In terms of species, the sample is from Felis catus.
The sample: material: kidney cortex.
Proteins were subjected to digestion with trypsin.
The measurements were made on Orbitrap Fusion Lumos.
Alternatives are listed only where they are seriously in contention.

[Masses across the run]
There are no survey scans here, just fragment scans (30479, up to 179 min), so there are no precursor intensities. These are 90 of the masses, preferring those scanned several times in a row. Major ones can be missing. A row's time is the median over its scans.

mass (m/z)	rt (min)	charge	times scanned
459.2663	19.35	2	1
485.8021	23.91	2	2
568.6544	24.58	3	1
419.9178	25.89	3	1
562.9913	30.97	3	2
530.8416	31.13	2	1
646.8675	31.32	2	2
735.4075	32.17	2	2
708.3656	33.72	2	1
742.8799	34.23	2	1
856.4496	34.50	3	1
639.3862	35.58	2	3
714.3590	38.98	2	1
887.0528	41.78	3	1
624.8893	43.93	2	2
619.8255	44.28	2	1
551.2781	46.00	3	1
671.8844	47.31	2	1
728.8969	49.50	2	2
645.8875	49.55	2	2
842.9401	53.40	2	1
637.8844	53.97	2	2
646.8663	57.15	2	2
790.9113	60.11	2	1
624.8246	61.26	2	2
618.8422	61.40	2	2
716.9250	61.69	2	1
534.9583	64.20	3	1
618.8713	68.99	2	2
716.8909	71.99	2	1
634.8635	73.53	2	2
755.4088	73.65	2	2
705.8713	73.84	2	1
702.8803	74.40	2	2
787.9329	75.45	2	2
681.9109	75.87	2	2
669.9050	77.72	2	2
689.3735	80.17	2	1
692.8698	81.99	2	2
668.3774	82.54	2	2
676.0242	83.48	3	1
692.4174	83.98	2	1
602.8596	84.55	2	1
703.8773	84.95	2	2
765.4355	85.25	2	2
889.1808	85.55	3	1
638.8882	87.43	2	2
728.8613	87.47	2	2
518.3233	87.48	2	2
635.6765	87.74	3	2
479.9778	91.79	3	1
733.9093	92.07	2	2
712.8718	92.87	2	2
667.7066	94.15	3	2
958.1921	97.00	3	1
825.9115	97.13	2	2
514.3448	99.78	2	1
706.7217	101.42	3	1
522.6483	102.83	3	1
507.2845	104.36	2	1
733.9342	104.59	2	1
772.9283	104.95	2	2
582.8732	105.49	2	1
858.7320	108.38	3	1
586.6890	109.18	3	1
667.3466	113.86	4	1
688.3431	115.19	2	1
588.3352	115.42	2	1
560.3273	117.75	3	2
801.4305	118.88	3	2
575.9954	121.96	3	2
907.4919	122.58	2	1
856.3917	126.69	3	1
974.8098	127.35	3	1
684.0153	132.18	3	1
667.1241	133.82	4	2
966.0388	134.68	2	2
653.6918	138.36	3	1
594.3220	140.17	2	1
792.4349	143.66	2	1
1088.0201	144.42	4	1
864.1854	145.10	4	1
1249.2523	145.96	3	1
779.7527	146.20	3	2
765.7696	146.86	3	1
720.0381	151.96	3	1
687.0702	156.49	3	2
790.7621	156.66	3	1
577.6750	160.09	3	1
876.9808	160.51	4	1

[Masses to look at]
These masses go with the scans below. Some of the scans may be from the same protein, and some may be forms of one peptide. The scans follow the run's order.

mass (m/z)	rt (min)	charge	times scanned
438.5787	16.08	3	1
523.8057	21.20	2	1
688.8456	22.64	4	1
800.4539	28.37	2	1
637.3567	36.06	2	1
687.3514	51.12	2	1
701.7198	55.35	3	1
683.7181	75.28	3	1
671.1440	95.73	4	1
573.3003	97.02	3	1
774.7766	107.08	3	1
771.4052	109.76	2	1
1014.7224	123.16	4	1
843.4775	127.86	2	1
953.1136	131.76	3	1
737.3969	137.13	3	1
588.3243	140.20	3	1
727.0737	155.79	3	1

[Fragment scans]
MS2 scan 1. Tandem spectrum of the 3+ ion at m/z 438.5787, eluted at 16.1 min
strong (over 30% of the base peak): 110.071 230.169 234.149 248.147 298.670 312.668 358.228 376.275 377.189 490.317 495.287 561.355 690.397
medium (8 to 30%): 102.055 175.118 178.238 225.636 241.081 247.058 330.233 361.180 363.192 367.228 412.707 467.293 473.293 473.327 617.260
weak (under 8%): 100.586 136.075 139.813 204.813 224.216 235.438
Putative peptide: (+229.16)-QHEEANK(+229.16)
Certainty: 0.99
Could also be: none
Protein: PC4 and SFRS1-interacting protein (PSIP1, Q66T72)
Fragment assignments: y1 (376.28) | y2 (490.32) | y3 (561.36) | y4 (690.40) | b1 (358.23) | b2 (495.29) | b2++ (248.15) | b3++ (312.67) | b4++ (377.19) | b5++ (412.71) | y2-NH3 (473.29) | a1 (330.23) | a2 (467.29) | imm. E (102.06) | imm. H (110.07) | whole tag (230.17)

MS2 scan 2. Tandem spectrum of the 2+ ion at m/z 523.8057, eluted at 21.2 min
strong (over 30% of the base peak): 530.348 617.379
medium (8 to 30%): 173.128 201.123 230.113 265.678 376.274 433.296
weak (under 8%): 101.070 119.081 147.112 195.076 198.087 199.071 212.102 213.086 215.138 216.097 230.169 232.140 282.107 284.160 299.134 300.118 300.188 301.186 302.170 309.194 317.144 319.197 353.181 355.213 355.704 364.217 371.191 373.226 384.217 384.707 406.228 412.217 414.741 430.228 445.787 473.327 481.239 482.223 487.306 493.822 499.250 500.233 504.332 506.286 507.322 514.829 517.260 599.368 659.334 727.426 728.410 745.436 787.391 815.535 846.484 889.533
Putative peptide: SLTQSPGK(+229.16)
Certainty: 0.99
Could also be: none
Protein: Ig-like domain-containing protein (A0ABI7Y2L6)
Fragment assignments: y1 (376.27) | y2 (433.30) | y3 (530.35) | y4 (617.38) | y4++ (309.19) | y5 (745.44) | y5++ (373.23) | y6 (846.48) | b2 (201.12) | b3 (302.17) | b4 (430.23) | b5 (517.26) | y4-H2O (599.37) | y4-H2O++ (300.19) | y5-H2O (727.43) | y5-NH3 (728.41) | y5-H2O++ (364.22) | y6-H2O++ (414.74) | b3-H2O (284.16) | b4-H2O (412.22) | b5-H2O (499.25) | b5-NH3 (500.23) | a2 (173.13) | int(QS-H2O) (198.09) | int(TQ-H2O) (212.10) | int(LT) (215.14) | int(QS) (216.10) | int(TQ) (230.11) | int(TQS-H2O) (299.13) | int(TQS) (317.14) | imm. Q (101.07) | whole tag (230.17)

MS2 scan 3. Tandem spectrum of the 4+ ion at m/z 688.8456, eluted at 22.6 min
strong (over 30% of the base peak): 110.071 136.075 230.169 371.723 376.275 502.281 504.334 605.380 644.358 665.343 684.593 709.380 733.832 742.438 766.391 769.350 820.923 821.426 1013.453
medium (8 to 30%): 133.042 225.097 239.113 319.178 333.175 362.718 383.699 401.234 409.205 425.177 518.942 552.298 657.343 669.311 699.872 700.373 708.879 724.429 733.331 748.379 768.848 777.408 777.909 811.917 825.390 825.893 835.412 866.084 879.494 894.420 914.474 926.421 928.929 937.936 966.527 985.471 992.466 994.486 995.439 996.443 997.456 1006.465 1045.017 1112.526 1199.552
Putative peptide: (+229.16)-GNTYTC(+57.02)SVSHEALHSHHTQK(+229.16)
Certainty: 0.99
Could also be: none
Protein: Ig-like domain-containing protein (A0ABI7Y2L6)
Fragment assignments: y1 (376.28) | y2 (504.33) | y3 (605.38) | y4 (742.44) | y4++ (371.72) | y5 (879.49) | y6 (966.53) | y7++ (552.30) | y9++ (644.36) | y10++ (708.88) | y11++ (777.41) | y12++ (820.92) | b2 (401.23) | b3 (502.28) | b4 (665.34) | b5 (766.39) | b6 (926.42) | b7 (1013.45) | b8 (1112.53) | b9 (1199.55) | b11++ (733.33) | b12++ (768.85) | b13++ (825.39) | y4-H2O (724.43) | y4-H2O++ (362.72) | y10-H2O++ (699.87) | y12-H2O++ (811.92) | y15-NH3++ (985.47) | b5-H2O (748.38) | b7-H2O (995.44) | b15-NH3++ (928.93) | b16-NH3++ (997.46) | parent-NH3++++ (684.59) | int(SH) (225.10) | int(HT) (239.11) | int(SHEA) (425.18) | imm. H (110.07) | imm. C(cam) (133.04) | imm. Y (136.08) | whole tag (230.17) | y10-H2O++ isotope (700.37) | y10++ isotope (709.38) | b11++ isotope (733.83) | b12++ isotope (769.35) | y11++ isotope (777.91) | y12++ isotope (821.43) | b13++ isotope (825.89) | b7-H2O isotope (996.44)

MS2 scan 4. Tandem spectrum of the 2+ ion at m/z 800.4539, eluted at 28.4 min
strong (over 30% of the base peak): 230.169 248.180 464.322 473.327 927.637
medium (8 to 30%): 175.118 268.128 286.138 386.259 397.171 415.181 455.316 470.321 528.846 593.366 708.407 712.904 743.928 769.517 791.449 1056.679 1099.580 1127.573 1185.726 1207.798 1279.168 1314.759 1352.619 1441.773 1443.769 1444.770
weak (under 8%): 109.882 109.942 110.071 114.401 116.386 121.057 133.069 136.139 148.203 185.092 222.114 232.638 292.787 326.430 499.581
Putative peptide: (+42.01)-AATEEEPK(+229.16)PK(+229.16)
Certainty: 0.99
Could also be: none
Protein: Adenosine kinase (ADK, A0ABI8A0N5)
Fragment assignments: y2 (473.33) | y4 (927.64) | y5 (1056.68) | y5++ (528.85) | y6 (1185.73) | y6++ (593.37) | y7 (1314.76) | y8++ (708.41) | y9++ (743.93) | b2 (185.09) | b3 (286.14) | b4 (415.18) | b8 (1127.57) | y2-H2O (455.32) | b3-H2O (268.13) | b4-H2O (397.17) | a8 (1099.58) | parent-H2O++ (791.45) | whole tag (230.17)

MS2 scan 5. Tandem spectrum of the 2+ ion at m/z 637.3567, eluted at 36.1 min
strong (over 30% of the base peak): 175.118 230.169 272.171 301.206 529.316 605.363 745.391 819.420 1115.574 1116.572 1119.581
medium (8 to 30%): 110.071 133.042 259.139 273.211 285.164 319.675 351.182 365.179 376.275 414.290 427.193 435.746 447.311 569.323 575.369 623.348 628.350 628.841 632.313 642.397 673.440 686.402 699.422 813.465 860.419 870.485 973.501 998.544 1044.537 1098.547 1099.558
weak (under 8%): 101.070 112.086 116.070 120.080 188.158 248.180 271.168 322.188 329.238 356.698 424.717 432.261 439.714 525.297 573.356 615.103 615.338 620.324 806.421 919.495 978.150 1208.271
Putative peptide: (+229.16)-AIDLGNGQTR
Certainty: 0.99
Could also be: none
Protein: Fumarylacetoacetase (FAH, A0ABI7ZMZ2)
Fragment assignments: y1 (175.12) | y6 (632.31) | y7 (745.39) | y8 (860.42) | y9 (973.50) | b1 (301.21) | b2 (414.29) | b3 (529.32) | b4 (642.40) | b5 (699.42) | b6 (813.47) | b7 (870.49) | b8 (998.54) | y2-NH3 (259.14) | a1 (273.21) | parent-H2O++ (628.35) | parent-NH3++ (628.84) | imm. Q (101.07) | imm. R-NH3 (112.09) | whole tag (230.17)

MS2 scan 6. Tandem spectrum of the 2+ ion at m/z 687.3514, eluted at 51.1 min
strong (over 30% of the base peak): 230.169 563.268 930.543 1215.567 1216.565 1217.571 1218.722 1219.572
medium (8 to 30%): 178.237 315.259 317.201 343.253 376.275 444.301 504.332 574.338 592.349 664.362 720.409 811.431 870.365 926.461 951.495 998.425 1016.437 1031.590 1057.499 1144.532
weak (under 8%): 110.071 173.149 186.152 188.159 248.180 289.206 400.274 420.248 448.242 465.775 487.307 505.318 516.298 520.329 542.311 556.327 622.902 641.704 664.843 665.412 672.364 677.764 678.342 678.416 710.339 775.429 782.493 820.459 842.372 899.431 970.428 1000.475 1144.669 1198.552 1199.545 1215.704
Putative peptide: (+229.16)-SMDFC(+57.02)QK(+229.16)
Certainty: 0.99
Could also be: none
Protein: Cadherin-1 (CDH1, A0ABI7W4I5)
Fragment assignments: y1 (376.28) | y2 (504.33) | y3 (664.36) | y4 (811.43) | y5 (926.46) | y6 (1057.50) | b1 (317.20) | b2 (448.24) | b3 (563.27) | b4 (710.34) | b5 (870.37) | b6 (998.43) | y2-NH3 (487.31) | a1 (289.21) | a2 (420.25) | a5 (842.37) | a6 (970.43) | parent-H2O++ (678.34) | whole tag (230.17)

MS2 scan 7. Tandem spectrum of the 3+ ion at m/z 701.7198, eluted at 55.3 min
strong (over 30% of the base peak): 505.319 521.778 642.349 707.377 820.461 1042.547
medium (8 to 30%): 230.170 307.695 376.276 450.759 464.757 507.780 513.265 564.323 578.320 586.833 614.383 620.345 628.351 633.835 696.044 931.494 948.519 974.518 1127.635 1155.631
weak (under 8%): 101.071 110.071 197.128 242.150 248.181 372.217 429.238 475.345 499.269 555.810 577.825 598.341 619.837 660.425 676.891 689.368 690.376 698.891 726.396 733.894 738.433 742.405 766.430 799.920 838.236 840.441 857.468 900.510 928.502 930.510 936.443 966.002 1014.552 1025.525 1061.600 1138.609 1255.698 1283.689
Putative peptide: (+229.16)-RLDENANIQLSDEK(+229.16)
Certainty: 0.99
Could also be: none
Protein: Cytochrome P450 1A1 (CYP1A1, Q5KQT7)
Fragment assignments: y1 (376.28) | y2 (505.32) | y3 (620.35) | y4 (707.38) | y5 (820.46) | y6 (948.52) | y7 (1061.60) | b3 (614.38) | b3++ (307.70) | b4++ (372.22) | b5 (857.47) | b5++ (429.24) | b6 (928.50) | b6++ (464.76) | b7 (1042.55) | b7++ (521.78) | b8 (1155.63) | b8++ (578.32) | b9 (1283.69) | b9++ (642.35) | b10++ (698.89) | b11++ (742.41) | b12++ (799.92) | y4-H2O (689.37) | y6-H2O (930.51) | y6-NH3 (931.49) | b4-NH3 (726.40) | b5-NH3 (840.44) | b7-NH3 (1025.53) | b7-NH3++ (513.27) | b8-NH3 (1138.61) | b9-NH3++ (633.84) | b10-NH3++ (690.38) | b11-NH3++ (733.89) | a6 (900.51) | a7 (1014.55) | a8 (1127.64) | a9 (1255.70) | parent-NH3+++ (696.04) | int(IQ) (242.15) | imm. Q (101.07) | whole tag (230.17)

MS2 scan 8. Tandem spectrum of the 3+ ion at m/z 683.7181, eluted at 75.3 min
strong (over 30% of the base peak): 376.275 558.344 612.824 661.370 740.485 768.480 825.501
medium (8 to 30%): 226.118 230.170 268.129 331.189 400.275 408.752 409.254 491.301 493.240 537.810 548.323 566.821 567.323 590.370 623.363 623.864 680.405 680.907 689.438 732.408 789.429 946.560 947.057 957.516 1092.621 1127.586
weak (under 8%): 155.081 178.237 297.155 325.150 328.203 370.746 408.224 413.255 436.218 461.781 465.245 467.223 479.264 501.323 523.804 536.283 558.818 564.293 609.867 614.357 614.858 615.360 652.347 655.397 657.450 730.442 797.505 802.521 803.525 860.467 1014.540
Putative peptide: (+229.16)-GLTGPIGPP(+15.99)GPAGAP(+15.99)GDK(+229.16)
Certainty: 0.90
Could also be: none
Protein: Collagen type I alpha 1 chain (COL1A1, A0ABI7YWL3)
Fragment assignments: y1 (376.28) | y2 (491.30) | y3 (548.32) | y4 (661.37) | y4++ (331.19) | y5 (732.41) | y6 (789.43) | y7 (860.47) | y8 (957.52) | y8++ (479.26) | y9 (1014.54) | y10 (1127.59) | y10++ (564.29) | y11++ (612.82) | b2 (400.28) | b3 (501.32) | b4 (558.34) | b5 (655.40) | b6 (768.48) | b7 (825.50) | b10 (1092.62) | a6 (740.49) | a7 (797.51) | int(GP) (155.08) | int(GPA) (226.12) | int(GPP(+15.99)) (268.13) | int(PAGA) (297.16) | int(GPP(+15.99)G) (325.15) | int(PP(+15.99)GPA) (436.22) | int(P(+15.99)GPAGA) (467.22) | int(PP(+15.99)GPAG) (493.24) | whole tag (230.17)

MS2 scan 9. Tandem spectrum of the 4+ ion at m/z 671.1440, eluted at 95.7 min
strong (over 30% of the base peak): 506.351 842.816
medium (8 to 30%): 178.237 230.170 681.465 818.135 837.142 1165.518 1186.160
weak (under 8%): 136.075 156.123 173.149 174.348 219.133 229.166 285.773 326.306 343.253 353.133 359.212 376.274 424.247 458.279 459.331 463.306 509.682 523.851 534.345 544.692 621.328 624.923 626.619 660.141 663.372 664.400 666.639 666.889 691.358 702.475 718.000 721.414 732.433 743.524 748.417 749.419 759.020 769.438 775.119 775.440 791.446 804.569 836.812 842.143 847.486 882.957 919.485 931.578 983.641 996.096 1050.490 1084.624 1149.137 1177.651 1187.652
Putative peptide: (+229.16)-EQGFETEDIK(+229.16)EIAK(+229.16)K(+229.16)
Certainty: 0.99
Could also be: none
Protein: Adenosine kinase (ADK, A0ABI8A0N5)
Fragment assignments: y1 (376.27) | y3 (804.57) | y4++ (459.33) | y5++ (523.85) | y6++ (702.48) | y7++ (759.02) | y7+++ (506.35) | y8+++ (544.69) | y10++ (931.58) | y11++ (996.10) | y11+++ (664.40) | y13+++ (732.43) | y14+++ (775.12) | b1 (359.21) | b4 (691.36) | b7 (1050.49) | b8 (1165.52) | b11++ (882.96) | b14+++ (769.44) | parent-H2O++++ (666.64) | parent-NH3++++ (666.89) | whole tag (230.17)

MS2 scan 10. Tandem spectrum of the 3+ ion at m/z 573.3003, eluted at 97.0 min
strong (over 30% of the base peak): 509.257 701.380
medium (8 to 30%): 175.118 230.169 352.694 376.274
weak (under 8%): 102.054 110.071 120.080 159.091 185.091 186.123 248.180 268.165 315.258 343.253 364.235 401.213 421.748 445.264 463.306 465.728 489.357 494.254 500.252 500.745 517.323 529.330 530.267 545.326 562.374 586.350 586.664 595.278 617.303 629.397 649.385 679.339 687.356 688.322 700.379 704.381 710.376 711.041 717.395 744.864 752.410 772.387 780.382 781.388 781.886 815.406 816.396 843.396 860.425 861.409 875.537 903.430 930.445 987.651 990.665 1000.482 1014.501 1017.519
Putative peptide: (+229.16)-LWGDPSEFRPER
Certainty: 0.99
Could also be: none
Protein: Cytochrome P450 1A1 (CYP1A1, Q5KQT7)
Fragment assignments: y1 (175.12) | y3 (401.21) | y5 (704.38) | y5++ (352.69) | y8++ (509.26) | y10++ (595.28) | y11++ (688.32) | b1 (343.25) | b2 (529.33) | b3 (586.35) | b4 (701.38) | b7 (1014.50) | b11++ (772.39) | y5-NH3 (687.36) | y6-H2O (815.41) | y6-NH3 (816.40) | y7-NH3 (903.43) | y8-NH3 (1000.48) | y8-H2O++ (500.25) | y8-NH3++ (500.75) | a1 (315.26) | int(PS) (185.09) | int(EFRP) (530.27) | int(PSEFR) (617.30) | imm. E (102.05) | imm. F (120.08) | imm. W (159.09) | whole tag (230.17)

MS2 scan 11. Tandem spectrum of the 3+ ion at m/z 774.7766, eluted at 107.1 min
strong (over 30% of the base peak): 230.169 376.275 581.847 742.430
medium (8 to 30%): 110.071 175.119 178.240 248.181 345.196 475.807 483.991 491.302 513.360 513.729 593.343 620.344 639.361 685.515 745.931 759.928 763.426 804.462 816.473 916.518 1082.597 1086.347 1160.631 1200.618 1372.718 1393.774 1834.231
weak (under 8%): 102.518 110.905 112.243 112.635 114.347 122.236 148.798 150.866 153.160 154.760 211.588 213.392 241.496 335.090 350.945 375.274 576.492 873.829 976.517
Putative peptide: (+229.16)-YSLK(+229.16)PN(+0.98)DQILAEDK(+229.16)
Certainty: 0.99
Could also be: none
Protein: Adenosine kinase (ADK, A0ABI8A0N5)
Fragment assignments: y1 (376.28) | y2 (491.30) | y3 (620.34) | y5 (804.46) | y8 (1160.63) | y10 (1372.72) | b3 (593.34) | b4++ (475.81) | b6++ (581.85) | b7++ (639.36) | b9++ (759.93) | b10++ (816.47) | b12++ (916.52) | whole tag (230.17)

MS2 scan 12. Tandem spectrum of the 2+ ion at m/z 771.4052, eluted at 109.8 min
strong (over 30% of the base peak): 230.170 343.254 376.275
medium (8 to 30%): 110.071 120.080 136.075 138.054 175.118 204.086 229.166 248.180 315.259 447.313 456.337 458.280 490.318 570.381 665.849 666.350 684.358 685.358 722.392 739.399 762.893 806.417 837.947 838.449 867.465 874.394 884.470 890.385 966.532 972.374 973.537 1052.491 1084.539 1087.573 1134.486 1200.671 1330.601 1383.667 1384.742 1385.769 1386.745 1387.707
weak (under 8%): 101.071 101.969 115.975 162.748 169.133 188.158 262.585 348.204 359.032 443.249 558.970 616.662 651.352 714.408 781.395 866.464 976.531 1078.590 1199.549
Putative peptide: (+229.16)-LDMFSNDNK(+229.16)
Certainty: 0.98
Could also be: none
Protein: LPS responsive beige-like anchor protein (LRBA, A0ABI7YHW0)
Fragment assignments: y1 (376.28) | y2 (490.32) | y5 (806.42) | y8 (1199.55) | b1 (343.25) | b2 (458.28) | b7 (1052.49) | a1 (315.26) | parent-NH3++ (762.89) | imm. F (120.08) | whole tag (230.17)

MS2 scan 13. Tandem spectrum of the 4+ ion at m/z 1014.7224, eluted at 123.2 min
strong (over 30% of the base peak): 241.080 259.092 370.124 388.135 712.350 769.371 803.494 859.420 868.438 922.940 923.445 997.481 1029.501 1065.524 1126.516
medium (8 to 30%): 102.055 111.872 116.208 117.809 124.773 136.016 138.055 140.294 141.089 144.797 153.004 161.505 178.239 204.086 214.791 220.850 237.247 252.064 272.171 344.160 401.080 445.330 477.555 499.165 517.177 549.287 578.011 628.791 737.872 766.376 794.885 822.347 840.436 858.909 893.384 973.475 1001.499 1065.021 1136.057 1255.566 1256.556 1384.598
Putative peptide: (+229.16)-DFGYGVEEEEEEAAAAAGGVGAGAGGGC(+57.02)GPGGADSSK(+229.16)PR with an M+1 precursor
Certainty: 0.90
Could also be: none
Protein: Ras-related GTP-binding protein (RRAGC, A0ABI8A572)
Fragment assignments: y2 (272.17) | y5 (803.49) | y13++ (737.87) | y14++ (766.38) | y15++ (794.89) | y17++ (858.91) | y19++ (922.94) | y22++ (1029.50) | y23++ (1065.02) | y25++ (1136.06) | b3 (549.29) | b4 (712.35) | b5 (769.37) | b6 (868.44) | b7 (997.48) | b8 (1126.52) | b9 (1255.57) | b10 (1384.60) | int(EE-H2O) (241.08) | int(EE) (259.09) | int(EEE-H2O) (370.12) | int(EEE) (388.14) | int(EEEE) (517.18) | imm. E (102.06) | y19++ isotope (923.45) | y23++ isotope (1065.52)

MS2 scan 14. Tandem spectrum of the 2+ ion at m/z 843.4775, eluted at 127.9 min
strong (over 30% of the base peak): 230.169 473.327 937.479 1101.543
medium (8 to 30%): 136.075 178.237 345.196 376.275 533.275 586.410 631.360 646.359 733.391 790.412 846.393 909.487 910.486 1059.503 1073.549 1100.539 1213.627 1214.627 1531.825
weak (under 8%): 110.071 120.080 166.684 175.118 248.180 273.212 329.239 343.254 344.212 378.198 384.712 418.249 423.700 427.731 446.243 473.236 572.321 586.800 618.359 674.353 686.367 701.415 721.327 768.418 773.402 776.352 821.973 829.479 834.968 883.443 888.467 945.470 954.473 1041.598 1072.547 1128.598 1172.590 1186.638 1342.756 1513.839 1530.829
Putative peptide: (+229.16)-DTSLSGFYIPK(+229.16)
Certainty: 0.99
Could also be: none
Protein: Cytochrome P450 1A1 (CYP1A1, Q5KQT7)
Fragment assignments: y1 (376.28) | y2 (473.33) | y3 (586.41) | b1 (345.20) | b2 (446.24) | b3 (533.28) | b4 (646.36) | b5 (733.39) | b6 (790.41) | b7 (937.48) | b8 (1100.54) | b9 (1213.63) | a2 (418.25) | a7 (909.49) | a8 (1072.55) | parent-NH3++ (834.97) | imm. F (120.08) | imm. Y (136.08) | whole tag (230.17)

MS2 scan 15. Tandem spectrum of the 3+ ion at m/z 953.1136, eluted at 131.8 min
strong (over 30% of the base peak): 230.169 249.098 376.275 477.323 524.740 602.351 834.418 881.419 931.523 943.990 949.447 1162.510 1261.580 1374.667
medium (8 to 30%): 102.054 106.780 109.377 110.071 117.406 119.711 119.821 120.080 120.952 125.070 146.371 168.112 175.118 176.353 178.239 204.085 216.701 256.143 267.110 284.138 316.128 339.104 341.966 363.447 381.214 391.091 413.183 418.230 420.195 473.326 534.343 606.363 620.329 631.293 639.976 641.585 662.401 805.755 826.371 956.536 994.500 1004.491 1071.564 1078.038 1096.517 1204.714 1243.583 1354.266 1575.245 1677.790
Putative peptide: (+229.16)-IC(+57.02)VC(+57.02)DNGNVLC(+57.02)DDVIC(+57.02)DETK(+229.16)
Certainty: 0.90
Could also be: none
Protein: Collagen type I alpha 1 chain (COL1A1, A0ABI7YWL3)
Fragment assignments: y1 (376.28) | y2 (477.32) | y3 (606.36) | y5 (881.42) | y6 (994.50) | b3 (602.35) | b8 (1162.51) | b9 (1261.58) | b10 (1374.67) | y12-H2O (1677.79) | b9-H2O (1243.58) | int(C(+57.02)DD) (391.09) | imm. E (102.05) | whole tag (230.17)

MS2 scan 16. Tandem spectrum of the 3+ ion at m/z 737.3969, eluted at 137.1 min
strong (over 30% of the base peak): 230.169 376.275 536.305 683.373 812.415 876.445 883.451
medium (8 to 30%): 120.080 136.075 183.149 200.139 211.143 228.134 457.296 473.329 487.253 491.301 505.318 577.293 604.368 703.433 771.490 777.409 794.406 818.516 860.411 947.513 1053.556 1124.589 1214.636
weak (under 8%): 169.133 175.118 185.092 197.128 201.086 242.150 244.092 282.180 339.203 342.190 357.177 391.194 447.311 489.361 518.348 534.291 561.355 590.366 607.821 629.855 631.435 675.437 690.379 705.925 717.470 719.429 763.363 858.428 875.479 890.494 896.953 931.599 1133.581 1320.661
Putative peptide: (+229.16)-NIFVN(+0.98)GTTGEGLSLSVSER
Certainty: 0.60
Could also be: (+229.16)-NIFVNGTTGEGLSLSVSER with an M+1 precursor 0.25
The 1 Da shift has two readings: isotope or deamidation.
Protein: N-acetylneuraminate lyase (NPL, A0ABI7WEC0)
Fragment assignments under the best match: y1 (175.12) | y3 (391.19) | y5 (577.29) | y6 (690.38) | y7 (777.41) | y8 (890.49) | y9 (947.51) | y11 (1133.58) | b2 (457.30) | b3 (604.37) | b4 (703.43) | b6 (875.48) | b11 (1320.66) | a4 (675.44) | imm. F (120.08) | whole tag (230.17)

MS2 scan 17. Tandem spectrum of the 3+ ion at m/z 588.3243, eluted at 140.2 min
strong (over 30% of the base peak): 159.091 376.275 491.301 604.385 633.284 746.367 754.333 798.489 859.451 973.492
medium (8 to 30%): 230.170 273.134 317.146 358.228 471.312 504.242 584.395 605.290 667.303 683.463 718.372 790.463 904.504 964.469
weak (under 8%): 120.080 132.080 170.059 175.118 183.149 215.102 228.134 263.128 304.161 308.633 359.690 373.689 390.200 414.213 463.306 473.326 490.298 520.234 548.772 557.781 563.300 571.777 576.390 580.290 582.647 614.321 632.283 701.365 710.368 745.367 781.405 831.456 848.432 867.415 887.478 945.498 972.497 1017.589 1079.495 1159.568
Putative peptide: (+229.16)-C(+57.02)NEIINWLDK(+229.16)
Certainty: 0.99
Could also be: none
Protein: Heat shock protein family A (Hsp70) member 8 (HSPA8, A0ABI7YYV4)
Fragment assignments: y1 (376.28) | y2 (491.30) | y3 (604.39) | y4 (790.46) | y5 (904.50) | y6 (1017.59) | b1 (390.20) | b2 (504.24) | b3 (633.28) | b4 (746.37) | b5 (859.45) | b6 (973.49) | b7 (1159.57) | y5-NH3 (887.48) | a3 (605.29) | a4 (718.37) | a5 (831.46) | a6 (945.50) | parent-NH3+++ (582.65) | int(IN) (228.13) | int(INW) (414.21) | imm. W (159.09) | whole tag (230.17)

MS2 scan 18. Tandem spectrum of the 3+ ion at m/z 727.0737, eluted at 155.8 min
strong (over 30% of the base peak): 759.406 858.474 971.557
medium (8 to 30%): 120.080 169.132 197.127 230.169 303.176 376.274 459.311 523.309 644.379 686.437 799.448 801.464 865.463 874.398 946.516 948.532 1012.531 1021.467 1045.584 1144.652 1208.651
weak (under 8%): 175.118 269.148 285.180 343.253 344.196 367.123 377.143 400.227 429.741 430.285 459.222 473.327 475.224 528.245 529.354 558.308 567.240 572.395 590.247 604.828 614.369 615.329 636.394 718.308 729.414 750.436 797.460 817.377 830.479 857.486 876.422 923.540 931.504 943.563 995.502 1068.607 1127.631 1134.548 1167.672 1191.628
Putative peptide: (+229.16)-ISVDDVLPVFDNLM(+15.99)K(+229.16)
Certainty: 0.99
Could also be: none
Protein: Cathepsin D (A0ABI7W5T3)
Fragment assignments: y1 (376.27) | y2 (523.31) | y3 (636.39) | y4 (750.44) | y5 (865.46) | y6 (1012.53) | y8 (1208.65) | y8++ (604.83) | b1 (343.25) | b2 (430.29) | b3 (529.35) | b4 (644.38) | b5 (759.41) | b6 (858.47) | b7 (971.56) | b8 (1068.61) | b9 (1167.67) | y2-CH4SO (459.31) | y3-CH4SO (572.40) | y4-CH4SO (686.44) | y5-CH4SO (801.46) | y6-CH4SO (948.53) | y6-NH3 (995.50) | y8-CH4SO (1144.65) | y8-NH3 (1191.63) | a6 (830.48) | a7 (943.56) | int(PV-CO) (169.13) | int(PV) (197.13) | int(PVF) (344.20) | int(FDN) (377.14) | int(PVFD) (459.22) | imm. F (120.08) | whole tag (230.17)
Looks chimeric with: (+229.16)-NVDGIAFVIFGVQDGDQR [z=3] - y1 (175.12) | y2 (303.18) | y4 (475.22) | b3 (558.31) | y5 (590.25) | b4 (615.33) | y6 (718.31) | b6 (799.45) | y7 (817.38) | y8 (874.40) | b7 (946.52) | y9 (1021.47) | b8 (1045.58) | y10 (1134.55)

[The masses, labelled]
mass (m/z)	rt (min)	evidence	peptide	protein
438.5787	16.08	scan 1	(+229.16)-QHEEANK(+229.16)	PSIP1
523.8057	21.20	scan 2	SLTQSPGK(+229.16)	Ig-like domain-containing protein (A0ABI7Y2L6)
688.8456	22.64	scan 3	(+229.16)-GNTYTC(+57.02)SVSHEALHSHHTQK(+229.16)	Ig-like domain-containing protein (A0ABI7Y2L6)
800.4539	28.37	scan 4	(+42.01)-AATEEEPK(+229.16)PK(+229.16)	ADK
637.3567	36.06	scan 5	(+229.16)-AIDLGNGQTR	FAH
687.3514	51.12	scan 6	(+229.16)-SMDFC(+57.02)QK(+229.16)	CDH1
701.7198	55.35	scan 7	(+229.16)-RLDENANIQLSDEK(+229.16)	CYP1A1
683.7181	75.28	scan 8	(+229.16)-GLTGPIGPP(+15.99)GPAGAP(+15.99)GDK(+229.16)	COL1A1
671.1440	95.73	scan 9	(+229.16)-EQGFETEDIK(+229.16)EIAK(+229.16)K(+229.16)	ADK
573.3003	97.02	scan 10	(+229.16)-LWGDPSEFRPER	CYP1A1
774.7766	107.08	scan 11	(+229.16)-YSLK(+229.16)PN(+0.98)DQILAEDK(+229.16)	ADK
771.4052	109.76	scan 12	(+229.16)-LDMFSNDNK(+229.16)	LRBA
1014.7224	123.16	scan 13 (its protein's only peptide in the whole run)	(+229.16)-DFGYGVEEEEEEAAAAAGGVGAGAGGGC(+57.02)GPGGADSSK(+229.16)PR with an M+1 precursor	RRAGC (rests on one peptide)
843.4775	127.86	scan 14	(+229.16)-DTSLSGFYIPK(+229.16)	CYP1A1
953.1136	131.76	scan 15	(+229.16)-IC(+57.02)VC(+57.02)DNGNVLC(+57.02)DDVIC(+57.02)DETK(+229.16)	COL1A1
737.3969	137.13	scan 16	(+229.16)-NIFVN(+0.98)GTTGEGLSLSVSER (uncertain)	NPL
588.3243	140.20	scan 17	(+229.16)-C(+57.02)NEIINWLDK(+229.16)	HSPA8
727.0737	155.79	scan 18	(+229.16)-ISVDDVLPVFDNLM(+15.99)K(+229.16)	Cathepsin D (A0ABI7W5T3)

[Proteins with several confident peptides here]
- Scans 2 and 3: 2 peptides of Ig-like domain-containing protein (A0ABI7Y2L6). These scans cover residues 404-431 of its 431 residues.
- Scans 4, 9 and 11: 3 peptides of Adenosine kinase (ADK, A0ABI8A0N5). These scans cover residues 2-11, 73-86 and 275-289 of its 387 residues.
- Scans 7, 10 and 14: 3 peptides of Cytochrome P450 1A1 (CYP1A1, Q5KQT7). These scans cover residues 298-311, 398-408 and 425-436 of its 517 residues.
- Scans 8 and 15: 2 peptides of Collagen type I alpha 1 chain (COL1A1, A0ABI7YWL3). These scans cover residues 57-76 and 761-778 of its 1461 residues.